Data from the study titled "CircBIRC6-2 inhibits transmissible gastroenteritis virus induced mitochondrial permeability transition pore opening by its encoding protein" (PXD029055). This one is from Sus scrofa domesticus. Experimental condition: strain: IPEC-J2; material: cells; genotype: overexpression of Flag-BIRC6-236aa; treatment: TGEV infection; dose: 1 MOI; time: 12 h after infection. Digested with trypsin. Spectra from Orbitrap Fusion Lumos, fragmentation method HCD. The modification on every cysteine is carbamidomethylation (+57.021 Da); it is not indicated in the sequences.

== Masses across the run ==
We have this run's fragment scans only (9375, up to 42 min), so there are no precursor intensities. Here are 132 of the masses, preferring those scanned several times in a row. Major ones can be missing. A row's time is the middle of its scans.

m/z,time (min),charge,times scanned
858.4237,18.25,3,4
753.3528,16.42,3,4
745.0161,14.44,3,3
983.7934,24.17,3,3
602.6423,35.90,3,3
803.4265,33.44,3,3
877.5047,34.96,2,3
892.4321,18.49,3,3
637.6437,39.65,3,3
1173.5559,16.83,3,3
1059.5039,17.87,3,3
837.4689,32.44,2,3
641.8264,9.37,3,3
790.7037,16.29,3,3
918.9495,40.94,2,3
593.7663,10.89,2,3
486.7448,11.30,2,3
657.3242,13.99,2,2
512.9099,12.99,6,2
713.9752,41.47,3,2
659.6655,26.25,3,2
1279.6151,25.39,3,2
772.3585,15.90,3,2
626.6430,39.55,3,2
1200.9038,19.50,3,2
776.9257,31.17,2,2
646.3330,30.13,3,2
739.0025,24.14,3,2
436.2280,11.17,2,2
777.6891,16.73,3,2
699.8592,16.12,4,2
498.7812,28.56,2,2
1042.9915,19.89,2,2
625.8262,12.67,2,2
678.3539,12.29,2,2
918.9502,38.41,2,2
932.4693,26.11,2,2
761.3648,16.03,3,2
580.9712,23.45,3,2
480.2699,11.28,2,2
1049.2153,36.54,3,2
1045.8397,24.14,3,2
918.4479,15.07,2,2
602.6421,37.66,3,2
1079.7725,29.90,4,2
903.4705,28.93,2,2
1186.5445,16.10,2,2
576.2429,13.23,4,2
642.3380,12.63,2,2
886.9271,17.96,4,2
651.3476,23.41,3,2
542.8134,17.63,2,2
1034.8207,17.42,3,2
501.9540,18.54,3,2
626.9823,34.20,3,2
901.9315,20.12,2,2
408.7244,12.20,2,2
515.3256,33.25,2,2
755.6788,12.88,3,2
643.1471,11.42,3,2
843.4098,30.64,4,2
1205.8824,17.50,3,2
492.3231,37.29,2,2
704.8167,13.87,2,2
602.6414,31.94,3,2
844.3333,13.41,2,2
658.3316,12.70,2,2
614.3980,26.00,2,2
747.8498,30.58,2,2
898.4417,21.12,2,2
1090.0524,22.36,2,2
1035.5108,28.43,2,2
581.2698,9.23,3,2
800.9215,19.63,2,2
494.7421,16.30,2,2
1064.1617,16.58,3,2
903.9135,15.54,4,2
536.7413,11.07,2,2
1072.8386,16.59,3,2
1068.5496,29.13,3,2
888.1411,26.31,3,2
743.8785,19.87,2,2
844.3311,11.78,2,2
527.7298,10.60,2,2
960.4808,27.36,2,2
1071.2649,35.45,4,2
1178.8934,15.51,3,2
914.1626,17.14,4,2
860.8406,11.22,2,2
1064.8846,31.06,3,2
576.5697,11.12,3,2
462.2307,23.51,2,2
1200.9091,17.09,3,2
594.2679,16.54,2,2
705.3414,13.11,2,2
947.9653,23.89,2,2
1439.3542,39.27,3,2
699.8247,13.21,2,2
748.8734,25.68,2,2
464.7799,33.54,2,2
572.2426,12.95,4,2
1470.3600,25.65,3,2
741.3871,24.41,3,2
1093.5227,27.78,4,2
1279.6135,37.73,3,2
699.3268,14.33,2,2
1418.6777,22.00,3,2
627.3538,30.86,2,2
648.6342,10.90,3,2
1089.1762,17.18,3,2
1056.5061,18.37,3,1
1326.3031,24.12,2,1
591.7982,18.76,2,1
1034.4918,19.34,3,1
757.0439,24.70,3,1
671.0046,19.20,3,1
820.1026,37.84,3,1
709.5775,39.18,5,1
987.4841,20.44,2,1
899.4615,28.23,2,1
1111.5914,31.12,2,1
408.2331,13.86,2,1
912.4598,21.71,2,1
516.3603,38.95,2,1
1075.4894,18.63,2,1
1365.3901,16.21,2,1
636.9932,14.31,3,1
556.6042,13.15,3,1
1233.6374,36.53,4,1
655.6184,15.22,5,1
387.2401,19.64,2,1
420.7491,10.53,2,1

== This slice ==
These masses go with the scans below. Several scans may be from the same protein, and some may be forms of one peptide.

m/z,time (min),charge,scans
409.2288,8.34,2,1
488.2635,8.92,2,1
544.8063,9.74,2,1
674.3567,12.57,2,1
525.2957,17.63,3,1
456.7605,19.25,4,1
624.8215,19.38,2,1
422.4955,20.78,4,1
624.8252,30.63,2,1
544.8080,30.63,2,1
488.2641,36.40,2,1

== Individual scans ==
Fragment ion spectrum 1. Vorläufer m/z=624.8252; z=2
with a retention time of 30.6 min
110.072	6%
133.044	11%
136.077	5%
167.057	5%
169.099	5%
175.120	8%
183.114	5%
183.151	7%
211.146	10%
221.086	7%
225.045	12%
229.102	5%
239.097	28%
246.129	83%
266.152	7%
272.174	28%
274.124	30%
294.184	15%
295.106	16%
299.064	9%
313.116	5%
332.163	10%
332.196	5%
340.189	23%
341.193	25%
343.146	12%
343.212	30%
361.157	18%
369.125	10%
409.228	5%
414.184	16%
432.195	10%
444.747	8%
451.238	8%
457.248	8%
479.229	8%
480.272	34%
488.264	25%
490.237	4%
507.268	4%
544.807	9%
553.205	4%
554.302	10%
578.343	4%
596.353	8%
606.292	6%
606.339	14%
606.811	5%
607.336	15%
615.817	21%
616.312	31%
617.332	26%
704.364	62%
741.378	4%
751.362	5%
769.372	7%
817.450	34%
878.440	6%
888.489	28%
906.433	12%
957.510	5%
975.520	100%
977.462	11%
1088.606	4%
Identified fragments: 175.120 = y1 | 272.174 = y2 | 343.212 = y3 | 480.272 = y4 | 617.332 = y5 | 704.364 = y6 | 817.450 = y7 | 409.228 = y7²⁺ | 888.489 = y8 | 444.747 = y8²⁺ | 975.520 = y9 | 488.264 = y9²⁺ | 1088.606 = y10 | 544.807 = y10²⁺ | 274.124 = b2 | 361.157 = b3 | 432.195 = b4 | 769.372 = b7 | 906.433 = b8 | 977.462 = b9 | 957.510 = y9-H2O | 343.146 = b3-H2O | 414.184 = b4-H2O | 751.362 = b7-H2O | 133.044 = a1 | 246.129 = a2 | 741.378 = a7 | 878.440 = a8 | 615.817 = prec-H2O²⁺ | 616.312 = prec-NH3²⁺ | 169.099 = AP internal | 110.072 = immonium H
Match: CLSALSHHAPR
ID confidence: confident
Could also be: -
Protein: Dual E2 ubiquitin-conjugating enzyme/E3 ubiquitin-protein ligase BIRC6 (A0A4X1TAP8)

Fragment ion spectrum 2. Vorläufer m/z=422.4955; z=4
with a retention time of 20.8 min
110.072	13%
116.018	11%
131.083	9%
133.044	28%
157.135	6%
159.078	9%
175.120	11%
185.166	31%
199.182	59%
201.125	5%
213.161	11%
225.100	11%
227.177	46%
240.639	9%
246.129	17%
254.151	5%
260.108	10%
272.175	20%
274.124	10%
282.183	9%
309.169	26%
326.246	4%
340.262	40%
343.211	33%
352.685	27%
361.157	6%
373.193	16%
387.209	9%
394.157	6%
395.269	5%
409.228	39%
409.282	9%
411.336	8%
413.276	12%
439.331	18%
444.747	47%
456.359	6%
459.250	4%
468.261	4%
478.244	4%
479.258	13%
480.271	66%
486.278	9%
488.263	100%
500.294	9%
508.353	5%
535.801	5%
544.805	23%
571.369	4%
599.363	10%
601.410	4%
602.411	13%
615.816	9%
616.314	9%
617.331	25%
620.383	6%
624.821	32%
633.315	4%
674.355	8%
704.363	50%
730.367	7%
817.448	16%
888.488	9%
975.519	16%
Against scan 1, the neutral mass is about 438.32 Da heavier. The peaks in common include scan 1's y6, y7, y7²⁺, y8, y8²⁺, y9, y9²⁺ and y10²⁺.
Identified fragments: 175.120 = y1 | 272.175 = y2 | 343.211 = y3 | 480.271 = y4 | 240.639 = y4²⁺ | 617.331 = y5 | 309.169 = y5²⁺ | 704.363 = y6 | 352.685 = y6²⁺ | 817.448 = y7 | 409.228 = y7²⁺ | 888.488 = y8 | 444.747 = y8²⁺ | 975.519 = y9 | 488.263 = y9²⁺ | 544.805 = y10²⁺ | 624.821 = y11²⁺ | 674.355 = y12²⁺ | 227.177 = b2 | 340.262 = b3 | 439.331 = b4 | 599.363 = b5 | 479.258 = y9-H2O²⁺ | 535.801 = y10-H2O²⁺ | 615.816 = y11-H2O²⁺ | 616.314 = y11-NH3²⁺ | 199.182 = a2 | 411.336 = a4 | 571.369 = a5 | 131.083 = SA-CO internal | 159.078 = SA internal | 185.166 = LV-CO internal | 201.125 = LS internal | 213.161 = LV internal | 225.100 = SH internal | 246.129 = CL-CO internal | 260.108 = VC internal | 274.124 = CL internal | 326.246 = ILV internal | 361.157 = CLS internal | 373.193 = LVC internal | 486.278 = ILVC internal | 110.072 = immonium H | 133.044 = immonium C(cam)
Match: LILVCLSALSHHAPR
ID confidence: confident
Could also be: -
Protein: Dual E2 ubiquitin-conjugating enzyme/E3 ubiquitin-protein ligase BIRC6 (A0A4X1TAP8)

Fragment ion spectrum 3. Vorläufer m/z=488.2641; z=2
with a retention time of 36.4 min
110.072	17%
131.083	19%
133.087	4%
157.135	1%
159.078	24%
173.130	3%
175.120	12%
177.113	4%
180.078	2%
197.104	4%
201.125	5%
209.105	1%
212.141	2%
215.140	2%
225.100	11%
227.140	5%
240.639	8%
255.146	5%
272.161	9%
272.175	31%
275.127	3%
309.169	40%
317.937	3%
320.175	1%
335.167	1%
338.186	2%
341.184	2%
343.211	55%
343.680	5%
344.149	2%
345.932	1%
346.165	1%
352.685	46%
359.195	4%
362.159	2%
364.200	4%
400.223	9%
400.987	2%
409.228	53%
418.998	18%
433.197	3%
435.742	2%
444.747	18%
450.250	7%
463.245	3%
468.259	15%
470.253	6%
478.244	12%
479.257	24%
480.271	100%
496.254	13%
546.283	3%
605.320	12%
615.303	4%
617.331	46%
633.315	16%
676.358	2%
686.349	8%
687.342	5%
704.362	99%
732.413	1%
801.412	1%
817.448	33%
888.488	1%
Relative to scan 1, the neutral mass is about 273.12 Da lighter. Shared peaks include that scan's y3, y4, y5, y6, y7, y7²⁺, y8 and y8²⁺. Shifted by that mass: that scan's b4 to 159.078 (b2 here), b7 to 496.254 (b5 here), b8 to 633.315 (b6 here).
Identified fragments: 175.120 = y1 | 272.175 = y2 | 343.211 = y3 | 480.271 = y4 | 240.639 = y4²⁺ | 617.331 = y5 | 309.169 = y5²⁺ | 704.362 = y6 | 352.685 = y6²⁺ | 817.448 = y7 | 409.228 = y7²⁺ | 888.488 = y8 | 444.747 = y8²⁺ | 159.078 = b2 | 272.161 = b3 | 359.195 = b4 | 496.254 = b5 | 633.315 = b6 | 801.412 = b8 | 255.146 = y2-NH3 | 463.245 = y4-NH3 | 687.342 = y6-NH3 | 343.680 = y6-H2O²⁺ | 400.223 = y7-H2O²⁺ | 435.742 = y8-H2O²⁺ | 341.184 = b4-H2O | 478.244 = b5-H2O | 615.303 = b6-H2O | 131.083 = a2 | 468.259 = a5 | 605.320 = a6 | 479.257 = prec-H2O²⁺ | 173.130 = LS-CO internal | 197.104 = SH-CO internal | 201.125 = LS internal | 209.105 = HA internal | 225.100 = SH internal | 275.127 = HH internal | 320.175 = LSH-H2O internal | 338.186 = LSH internal | 344.149 = SHH-H2O internal | 346.165 = HHA internal | 362.159 = SHH internal | 433.197 = SHHA internal | 110.072 = immonium H
Match: SALSHHAPR
ID confidence: confident
Could also be: -
Protein: Dual E2 ubiquitin-conjugating enzyme/E3 ubiquitin-protein ligase BIRC6 (A0A4X1TAP8)

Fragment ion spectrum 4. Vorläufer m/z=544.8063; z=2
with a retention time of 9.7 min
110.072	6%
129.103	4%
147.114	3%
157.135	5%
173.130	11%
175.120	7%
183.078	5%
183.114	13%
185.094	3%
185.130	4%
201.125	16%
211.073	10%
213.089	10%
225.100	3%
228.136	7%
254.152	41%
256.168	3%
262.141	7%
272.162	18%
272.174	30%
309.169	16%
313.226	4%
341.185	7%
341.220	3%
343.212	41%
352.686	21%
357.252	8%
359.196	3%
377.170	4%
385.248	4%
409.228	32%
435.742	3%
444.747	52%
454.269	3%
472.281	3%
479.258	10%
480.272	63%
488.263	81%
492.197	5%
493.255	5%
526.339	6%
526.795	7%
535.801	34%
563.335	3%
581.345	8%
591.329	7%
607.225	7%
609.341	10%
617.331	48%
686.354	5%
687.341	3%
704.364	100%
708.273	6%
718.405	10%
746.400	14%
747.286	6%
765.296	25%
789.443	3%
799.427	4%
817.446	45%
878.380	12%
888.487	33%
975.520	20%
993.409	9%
Relative to scan 3, this peptide measures about 113.08 Da heavier. Shared peaks include that scan's y4, y5, y5²⁺, y6, y6²⁺, y7²⁺, y8 and y8²⁺. Moved by the same mass: that scan's b2 to 272.162 (b3 here), b3 to 385.248 (b4 here), b4 to 472.281 (b5 here), b5 to 609.341 (b6 here), b6 to 746.400 (b7 here).
Identified fragments: 175.120 = y1 | 272.174 = y2 | 343.212 = y3 | 480.272 = y4 | 617.331 = y5 | 309.169 = y5²⁺ | 704.364 = y6 | 352.686 = y6²⁺ | 409.228 = y7²⁺ | 888.487 = y8 | 444.747 = y8²⁺ | 975.520 = y9 | 488.263 = y9²⁺ | 201.125 = b2 | 272.162 = b3 | 385.248 = b4 | 472.281 = b5 | 609.341 = b6 | 746.400 = b7 | 817.446 = b8 | 686.354 = y6-H2O | 687.341 = y6-NH3 | 435.742 = y8-H2O²⁺ | 479.258 = y9-H2O²⁺ | 183.114 = b2-H2O | 254.152 = b3-H2O | 454.269 = b5-H2O | 591.329 = b6-H2O | 799.427 = b8-H2O | 173.130 = a2 | 357.252 = a4 | 581.345 = a6 | 718.405 = a7 | 789.443 = a8 | 535.801 = prec-H2O²⁺ | 157.135 = AL-CO internal | 185.130 = AL internal | 225.100 = SH internal | 359.196 = SALS internal | 110.072 = immonium H
Match: LSALSHHAPR
ID confidence: confident
Could also be: -
Protein: Dual E2 ubiquitin-conjugating enzyme/E3 ubiquitin-protein ligase BIRC6 (A0A4X1TAP8)

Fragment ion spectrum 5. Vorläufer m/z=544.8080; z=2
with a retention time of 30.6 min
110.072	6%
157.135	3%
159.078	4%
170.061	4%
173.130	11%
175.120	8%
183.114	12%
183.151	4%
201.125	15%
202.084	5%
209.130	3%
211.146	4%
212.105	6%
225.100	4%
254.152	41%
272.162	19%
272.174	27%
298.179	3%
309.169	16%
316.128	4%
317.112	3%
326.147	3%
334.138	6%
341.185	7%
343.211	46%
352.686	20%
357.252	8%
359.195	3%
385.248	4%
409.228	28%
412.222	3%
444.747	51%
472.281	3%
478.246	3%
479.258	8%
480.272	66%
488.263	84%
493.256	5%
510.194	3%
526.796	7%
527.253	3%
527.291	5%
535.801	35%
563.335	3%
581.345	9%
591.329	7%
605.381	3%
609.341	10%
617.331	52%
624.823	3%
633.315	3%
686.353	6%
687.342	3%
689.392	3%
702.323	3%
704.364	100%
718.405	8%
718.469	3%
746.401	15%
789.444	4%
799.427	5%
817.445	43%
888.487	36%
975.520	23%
The same precursor as scan 4, but 21 min later. The peaks in common include that scan's y5²⁺, y6, y6²⁺, y7²⁺, y8, y8²⁺, y9 and y9²⁺.
Identified fragments: 175.120 = y1 | 272.174 = y2 | 343.211 = y3 | 480.272 = y4 | 617.331 = y5 | 309.169 = y5²⁺ | 704.364 = y6 | 352.686 = y6²⁺ | 409.228 = y7²⁺ | 888.487 = y8 | 444.747 = y8²⁺ | 975.520 = y9 | 488.263 = y9²⁺ | 201.125 = b2 | 272.162 = b3 | 385.248 = b4 | 472.281 = b5 | 609.341 = b6 | 746.401 = b7 | 817.445 = b8 | 686.353 = y6-H2O | 687.342 = y6-NH3 | 479.258 = y9-H2O²⁺ | 183.114 = b2-H2O | 254.152 = b3-H2O | 591.329 = b6-H2O | 799.427 = b8-H2O | 173.130 = a2 | 357.252 = a4 | 581.345 = a6 | 718.405 = a7 | 789.444 = a8 | 535.801 = prec-H2O²⁺ | 159.078 = SA internal | 225.100 = SH internal | 359.195 = SALS internal | 110.072 = immonium H
Match: LSALSHHAPR
ID confidence: confident
Could also be: -
Protein: Dual E2 ubiquitin-conjugating enzyme/E3 ubiquitin-protein ligase BIRC6 (A0A4X1TAP8)

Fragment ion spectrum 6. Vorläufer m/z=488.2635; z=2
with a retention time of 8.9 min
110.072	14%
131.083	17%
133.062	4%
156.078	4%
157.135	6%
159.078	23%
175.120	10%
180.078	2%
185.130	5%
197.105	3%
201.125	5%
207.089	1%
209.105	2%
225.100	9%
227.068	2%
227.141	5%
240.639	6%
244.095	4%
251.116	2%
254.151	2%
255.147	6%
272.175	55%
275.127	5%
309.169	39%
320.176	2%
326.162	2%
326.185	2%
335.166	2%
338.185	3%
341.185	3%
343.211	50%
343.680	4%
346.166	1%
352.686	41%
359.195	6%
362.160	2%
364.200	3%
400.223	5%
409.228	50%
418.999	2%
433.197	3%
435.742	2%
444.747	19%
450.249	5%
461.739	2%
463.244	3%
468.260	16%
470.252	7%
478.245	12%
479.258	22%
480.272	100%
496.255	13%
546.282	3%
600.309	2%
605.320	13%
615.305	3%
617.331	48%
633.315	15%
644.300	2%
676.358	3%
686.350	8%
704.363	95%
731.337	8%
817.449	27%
The same precursor as scan 3, but 27 min earlier. The peaks in common include that scan's y4²⁺, y5, y5²⁺, y6, y6²⁺, y7, y7²⁺ and y8²⁺.
Identified fragments: 175.120 = y1 | 272.175 = y2 | 343.211 = y3 | 480.272 = y4 | 240.639 = y4²⁺ | 617.331 = y5 | 309.169 = y5²⁺ | 704.363 = y6 | 352.686 = y6²⁺ | 817.449 = y7 | 409.228 = y7²⁺ | 444.747 = y8²⁺ | 159.078 = b2 | 359.195 = b4 | 496.255 = b5 | 633.315 = b6 | 255.147 = y2-NH3 | 326.185 = y3-NH3 | 463.244 = y4-NH3 | 600.309 = y5-NH3 | 343.680 = y6-H2O²⁺ | 400.223 = y7-H2O²⁺ | 435.742 = y8-H2O²⁺ | 254.151 = b3-H2O | 341.185 = b4-H2O | 478.245 = b5-H2O | 615.305 = b6-H2O | 131.083 = a2 | 468.260 = a5 | 605.320 = a6 | 479.258 = prec-H2O²⁺ | 157.135 = AL-CO internal | 185.130 = AL internal | 197.105 = SH-CO internal | 201.125 = LS internal | 207.089 = SH-H2O internal | 209.105 = HA internal | 225.100 = SH internal | 275.127 = HH internal | 320.176 = LSH-H2O internal | 338.185 = LSH internal | 346.166 = HHA internal | 362.160 = SHH internal | 433.197 = SHHA internal | 110.072 = immonium H
Match: SALSHHAPR
ID confidence: confident
Could also be: -
Protein: Dual E2 ubiquitin-conjugating enzyme/E3 ubiquitin-protein ligase BIRC6 (A0A4X1TAP8)

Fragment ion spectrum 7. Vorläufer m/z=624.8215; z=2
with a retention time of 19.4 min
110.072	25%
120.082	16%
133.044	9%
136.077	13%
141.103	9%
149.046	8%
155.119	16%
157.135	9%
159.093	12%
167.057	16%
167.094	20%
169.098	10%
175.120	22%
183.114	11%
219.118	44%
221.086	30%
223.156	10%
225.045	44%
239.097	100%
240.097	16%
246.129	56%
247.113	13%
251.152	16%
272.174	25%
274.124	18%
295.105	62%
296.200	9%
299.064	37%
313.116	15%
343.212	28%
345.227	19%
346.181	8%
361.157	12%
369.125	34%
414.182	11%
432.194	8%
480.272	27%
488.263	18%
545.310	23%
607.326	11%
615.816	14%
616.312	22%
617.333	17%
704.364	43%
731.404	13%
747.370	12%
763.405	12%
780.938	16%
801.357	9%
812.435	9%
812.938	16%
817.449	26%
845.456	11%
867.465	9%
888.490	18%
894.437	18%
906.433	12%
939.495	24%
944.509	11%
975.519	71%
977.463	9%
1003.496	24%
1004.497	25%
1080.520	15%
Same precursor as scan 1, but 11 min earlier. Shared peaks include that scan's y3, y4, y5, y6, y7, y8, y9 and y9²⁺.
Identified fragments: 175.120 = y1 | 272.174 = y2 | 343.212 = y3 | 480.272 = y4 | 617.333 = y5 | 704.364 = y6 | 817.449 = y7 | 888.490 = y8 | 975.519 = y9 | 488.263 = y9²⁺ | 274.124 = b2 | 361.157 = b3 | 432.194 = b4 | 906.433 = b8 | 977.463 = b9 | 414.182 = b4-H2O | 133.044 = a1 | 246.129 = a2 | 615.816 = prec-H2O²⁺ | 616.312 = prec-NH3²⁺ | 110.072 = immonium H
Match: CLSALSHHAPR
ID confidence: confident
Could also be: -
Protein: Dual E2 ubiquitin-conjugating enzyme/E3 ubiquitin-protein ligase BIRC6 (A0A4X1TAP8)

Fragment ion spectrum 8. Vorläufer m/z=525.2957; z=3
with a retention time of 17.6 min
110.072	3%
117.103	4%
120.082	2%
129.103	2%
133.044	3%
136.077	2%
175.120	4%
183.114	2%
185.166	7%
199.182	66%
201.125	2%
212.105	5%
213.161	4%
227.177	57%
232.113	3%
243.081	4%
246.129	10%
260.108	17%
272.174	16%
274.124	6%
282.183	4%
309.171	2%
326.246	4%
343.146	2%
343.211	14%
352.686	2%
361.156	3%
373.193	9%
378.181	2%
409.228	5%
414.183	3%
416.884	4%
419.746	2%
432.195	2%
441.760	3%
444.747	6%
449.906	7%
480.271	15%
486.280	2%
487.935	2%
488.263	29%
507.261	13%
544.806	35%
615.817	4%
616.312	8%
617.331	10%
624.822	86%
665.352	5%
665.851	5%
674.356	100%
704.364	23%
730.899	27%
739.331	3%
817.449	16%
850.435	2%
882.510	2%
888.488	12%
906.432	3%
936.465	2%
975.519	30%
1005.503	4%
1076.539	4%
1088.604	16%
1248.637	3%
Against scan 2, this peptide measures about 113.09 Da lighter. The peaks in common include that scan's y7²⁺, y8, y8²⁺, y9, y9²⁺, y10²⁺, y11²⁺ and y12²⁺. Moved by the same mass: that scan's b4 to 326.246 (b3 here), b5 to 486.280 (b4 here).
Identified fragments: 175.120 = y1 | 272.174 = y2 | 343.211 = y3 | 480.271 = y4 | 617.331 = y5 | 309.171 = y5²⁺ | 704.364 = y6 | 352.686 = y6²⁺ | 817.449 = y7 | 409.228 = y7²⁺ | 888.488 = y8 | 444.747 = y8²⁺ | 975.519 = y9 | 488.263 = y9²⁺ | 1088.604 = y10 | 544.806 = y10²⁺ | 1248.637 = y11 | 624.822 = y11²⁺ | 416.884 = y11³⁺ | 674.356 = y12²⁺ | 449.906 = y12³⁺ | 730.899 = y13²⁺ | 227.177 = b2 | 326.246 = b3 | 486.280 = b4 | 615.817 = y11-H2O²⁺ | 616.312 = y11-NH3²⁺ | 665.352 = y12-H2O²⁺ | 199.182 = a2 | 183.114 = LS-H2O internal | 185.166 = LV-CO internal | 201.125 = LS internal | 213.161 = LV internal | 232.113 = VC-CO internal | 246.129 = CL-CO internal | 260.108 = VC internal | 274.124 = CL internal | 343.146 = CLS-H2O internal | 361.156 = CLS internal | 373.193 = LVC internal | 432.195 = CLSA internal | 110.072 = immonium H | 133.044 = immonium C(cam) | 665.851 = y12-H2O²⁺+i
Match: ILVCLSALSHHAPR
ID confidence: confident
Could also be: -
Protein: Dual E2 ubiquitin-conjugating enzyme/E3 ubiquitin-protein ligase BIRC6 (A0A4X1TAP8)

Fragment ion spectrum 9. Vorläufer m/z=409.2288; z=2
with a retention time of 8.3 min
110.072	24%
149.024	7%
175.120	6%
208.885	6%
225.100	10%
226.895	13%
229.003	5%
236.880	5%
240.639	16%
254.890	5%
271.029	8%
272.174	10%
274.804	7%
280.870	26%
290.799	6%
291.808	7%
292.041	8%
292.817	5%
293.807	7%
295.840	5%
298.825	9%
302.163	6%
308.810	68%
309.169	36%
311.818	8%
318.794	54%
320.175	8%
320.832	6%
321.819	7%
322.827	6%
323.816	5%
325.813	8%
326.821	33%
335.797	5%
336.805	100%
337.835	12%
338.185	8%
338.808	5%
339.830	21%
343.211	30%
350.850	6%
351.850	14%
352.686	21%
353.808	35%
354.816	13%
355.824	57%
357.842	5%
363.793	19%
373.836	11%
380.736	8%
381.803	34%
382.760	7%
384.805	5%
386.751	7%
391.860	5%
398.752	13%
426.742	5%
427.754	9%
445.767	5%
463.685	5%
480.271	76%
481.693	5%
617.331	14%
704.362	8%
Relative to scan 6, this peptide measures about 158.07 Da lighter. Recurring here: scan 6's y2, y3, y4, y4²⁺, y5, y5²⁺, y6 and y6²⁺. Moved by the same mass: scan 6's b5 to 338.185 (b3 here).
Identified fragments: 175.120 = y1 | 272.174 = y2 | 343.211 = y3 | 480.271 = y4 | 240.639 = y4²⁺ | 617.331 = y5 | 309.169 = y5²⁺ | 704.362 = y6 | 352.686 = y6²⁺ | 338.185 = b3 | 320.175 = b3-H2O | 110.072 = immonium H
Match: LSHHAPR
ID confidence: confident
Could also be: -
Protein: Dual E2 ubiquitin-conjugating enzyme/E3 ubiquitin-protein ligase BIRC6 (A0A4X1TAP8)

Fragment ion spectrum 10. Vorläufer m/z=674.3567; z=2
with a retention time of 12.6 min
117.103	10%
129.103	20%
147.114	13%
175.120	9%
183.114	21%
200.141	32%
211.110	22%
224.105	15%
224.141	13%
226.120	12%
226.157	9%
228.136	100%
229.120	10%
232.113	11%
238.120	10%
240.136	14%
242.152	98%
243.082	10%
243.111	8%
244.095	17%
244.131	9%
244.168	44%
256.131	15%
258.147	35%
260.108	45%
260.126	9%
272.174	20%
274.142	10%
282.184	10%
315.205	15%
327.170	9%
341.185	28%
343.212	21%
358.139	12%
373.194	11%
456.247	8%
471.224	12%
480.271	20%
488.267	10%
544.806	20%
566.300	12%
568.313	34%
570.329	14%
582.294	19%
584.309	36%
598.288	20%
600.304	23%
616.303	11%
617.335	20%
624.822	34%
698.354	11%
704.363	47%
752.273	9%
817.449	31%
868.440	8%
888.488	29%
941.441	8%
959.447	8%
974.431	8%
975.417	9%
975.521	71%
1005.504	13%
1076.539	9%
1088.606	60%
Relative to scan 1, the neutral mass is about 99.06 Da heavier. Recurring here: scan 1's y5, y6, y7, y8, y9, y9²⁺, y10 and y10²⁺. Shifted by that mass: that scan's b2 to 373.194 (b3 here), b7 to 868.440 (b8 here), b8 to 1005.504 (b9 here), b9 to 1076.539 (b10 here).
Identified fragments: 175.120 = y1 | 272.174 = y2 | 343.212 = y3 | 480.271 = y4 | 617.335 = y5 | 704.363 = y6 | 817.449 = y7 | 888.488 = y8 | 975.521 = y9 | 488.267 = y9²⁺ | 1088.606 = y10 | 544.806 = y10²⁺ | 624.822 = y11²⁺ | 260.108 = b2 | 373.194 = b3 | 868.440 = b8 | 1005.504 = b9 | 1076.539 = b10 | 600.304 = y5-NH3 | 616.303 = y11-NH3²⁺ | 232.113 = a2
Match: VCLSALSHHAPR
ID confidence: confident
Could also be: -
Protein: Dual E2 ubiquitin-conjugating enzyme/E3 ubiquitin-protein ligase BIRC6 (A0A4X1TAP8)

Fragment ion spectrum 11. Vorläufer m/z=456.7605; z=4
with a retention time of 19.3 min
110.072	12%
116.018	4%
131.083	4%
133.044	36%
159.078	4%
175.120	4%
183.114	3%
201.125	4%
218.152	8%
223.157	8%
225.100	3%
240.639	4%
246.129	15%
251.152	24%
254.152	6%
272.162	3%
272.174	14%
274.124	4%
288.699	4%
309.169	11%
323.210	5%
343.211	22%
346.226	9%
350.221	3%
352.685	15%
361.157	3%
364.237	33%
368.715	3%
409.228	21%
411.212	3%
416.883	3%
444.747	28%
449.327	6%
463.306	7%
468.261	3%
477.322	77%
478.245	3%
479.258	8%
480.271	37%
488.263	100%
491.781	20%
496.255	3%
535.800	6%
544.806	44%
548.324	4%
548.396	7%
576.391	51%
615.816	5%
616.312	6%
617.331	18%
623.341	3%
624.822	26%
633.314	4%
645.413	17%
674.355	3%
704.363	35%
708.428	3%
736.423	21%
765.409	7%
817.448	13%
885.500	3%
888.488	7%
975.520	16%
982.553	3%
Relative to scan 2, the neutral mass is about 137.06 Da heavier. The peaks in common include that scan's y7²⁺, y8, y8²⁺, y9, y9²⁺, y10²⁺, y11²⁺ and y12²⁺. Moved by the same mass: that scan's b2 to 364.237 (b3 here), b3 to 477.322 (b4 here), b4 to 576.391 (b5 here), b5 to 736.423 (b6 here).
Identified fragments: 175.120 = y1 | 272.174 = y2 | 343.211 = y3 | 480.271 = y4 | 240.639 = y4²⁺ | 617.331 = y5 | 309.169 = y5²⁺ | 704.363 = y6 | 352.685 = y6²⁺ | 817.448 = y7 | 409.228 = y7²⁺ | 888.488 = y8 | 444.747 = y8²⁺ | 975.520 = y9 | 488.263 = y9²⁺ | 544.806 = y10²⁺ | 624.822 = y11²⁺ | 416.883 = y11³⁺ | 674.355 = y12²⁺ | 251.152 = b2 | 364.237 = b3 | 477.322 = b4 | 576.391 = b5 | 288.699 = b5²⁺ | 736.423 = b6 | 368.715 = b6²⁺ | 479.258 = y9-H2O²⁺ | 535.800 = y10-H2O²⁺ | 615.816 = y11-H2O²⁺ | 616.312 = y11-NH3²⁺ | 346.226 = b3-H2O | 223.157 = a2 | 449.327 = a4 | 548.396 = a5 | 708.428 = a6 | 131.083 = SA-CO internal | 159.078 = SA internal | 183.114 = LS-H2O internal | 201.125 = LS internal | 225.100 = SH internal | 246.129 = CL-CO internal | 254.152 = LSA-H2O internal | 272.162 = LSA internal | 274.124 = CL internal | 361.157 = CLS internal | 110.072 = immonium H | 133.044 = immonium C(cam)
Match: HLILVCLSALSHHAPR
ID confidence: confident
Could also be: -
Protein: Dual E2 ubiquitin-conjugating enzyme/E3 ubiquitin-protein ligase BIRC6 (A0A4X1TAP8)

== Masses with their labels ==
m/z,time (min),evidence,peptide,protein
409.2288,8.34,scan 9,LSHHAPR,Dual E2 ubiquitin-conjugating enzyme/E3 ubiquitin-protein ligase BIRC6 (A0A4X1TAP8)
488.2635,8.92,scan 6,SALSHHAPR,Dual E2 ubiquitin-conjugating enzyme/E3 ubiquitin-protein ligase BIRC6 (A0A4X1TAP8)
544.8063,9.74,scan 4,LSALSHHAPR,Dual E2 ubiquitin-conjugating enzyme/E3 ubiquitin-protein ligase BIRC6 (A0A4X1TAP8)
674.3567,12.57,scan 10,VCLSALSHHAPR,Dual E2 ubiquitin-conjugating enzyme/E3 ubiquitin-protein ligase BIRC6 (A0A4X1TAP8)
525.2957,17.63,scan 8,ILVCLSALSHHAPR,Dual E2 ubiquitin-conjugating enzyme/E3 ubiquitin-protein ligase BIRC6 (A0A4X1TAP8)
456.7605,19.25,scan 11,HLILVCLSALSHHAPR,Dual E2 ubiquitin-conjugating enzyme/E3 ubiquitin-protein ligase BIRC6 (A0A4X1TAP8)
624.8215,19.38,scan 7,CLSALSHHAPR,Dual E2 ubiquitin-conjugating enzyme/E3 ubiquitin-protein ligase BIRC6 (A0A4X1TAP8)
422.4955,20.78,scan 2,LILVCLSALSHHAPR,Dual E2 ubiquitin-conjugating enzyme/E3 ubiquitin-protein ligase BIRC6 (A0A4X1TAP8)
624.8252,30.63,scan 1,CLSALSHHAPR,Dual E2 ubiquitin-conjugating enzyme/E3 ubiquitin-protein ligase BIRC6 (A0A4X1TAP8)
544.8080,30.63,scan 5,LSALSHHAPR,Dual E2 ubiquitin-conjugating enzyme/E3 ubiquitin-protein ligase BIRC6 (A0A4X1TAP8)
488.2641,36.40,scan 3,SALSHHAPR,Dual E2 ubiquitin-conjugating enzyme/E3 ubiquitin-protein ligase BIRC6 (A0A4X1TAP8)

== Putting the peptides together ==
- Scans 1, 2, 3, 4, 5, 6, 7, 8, 9, 10 and 11: 8 peptides of Dual E2 ubiquitin-conjugating enzyme/E3 ubiquitin-protein ligase BIRC6 (A0A4X1TAP8). These scans cover residues 4276-4291 of its 4888 residues.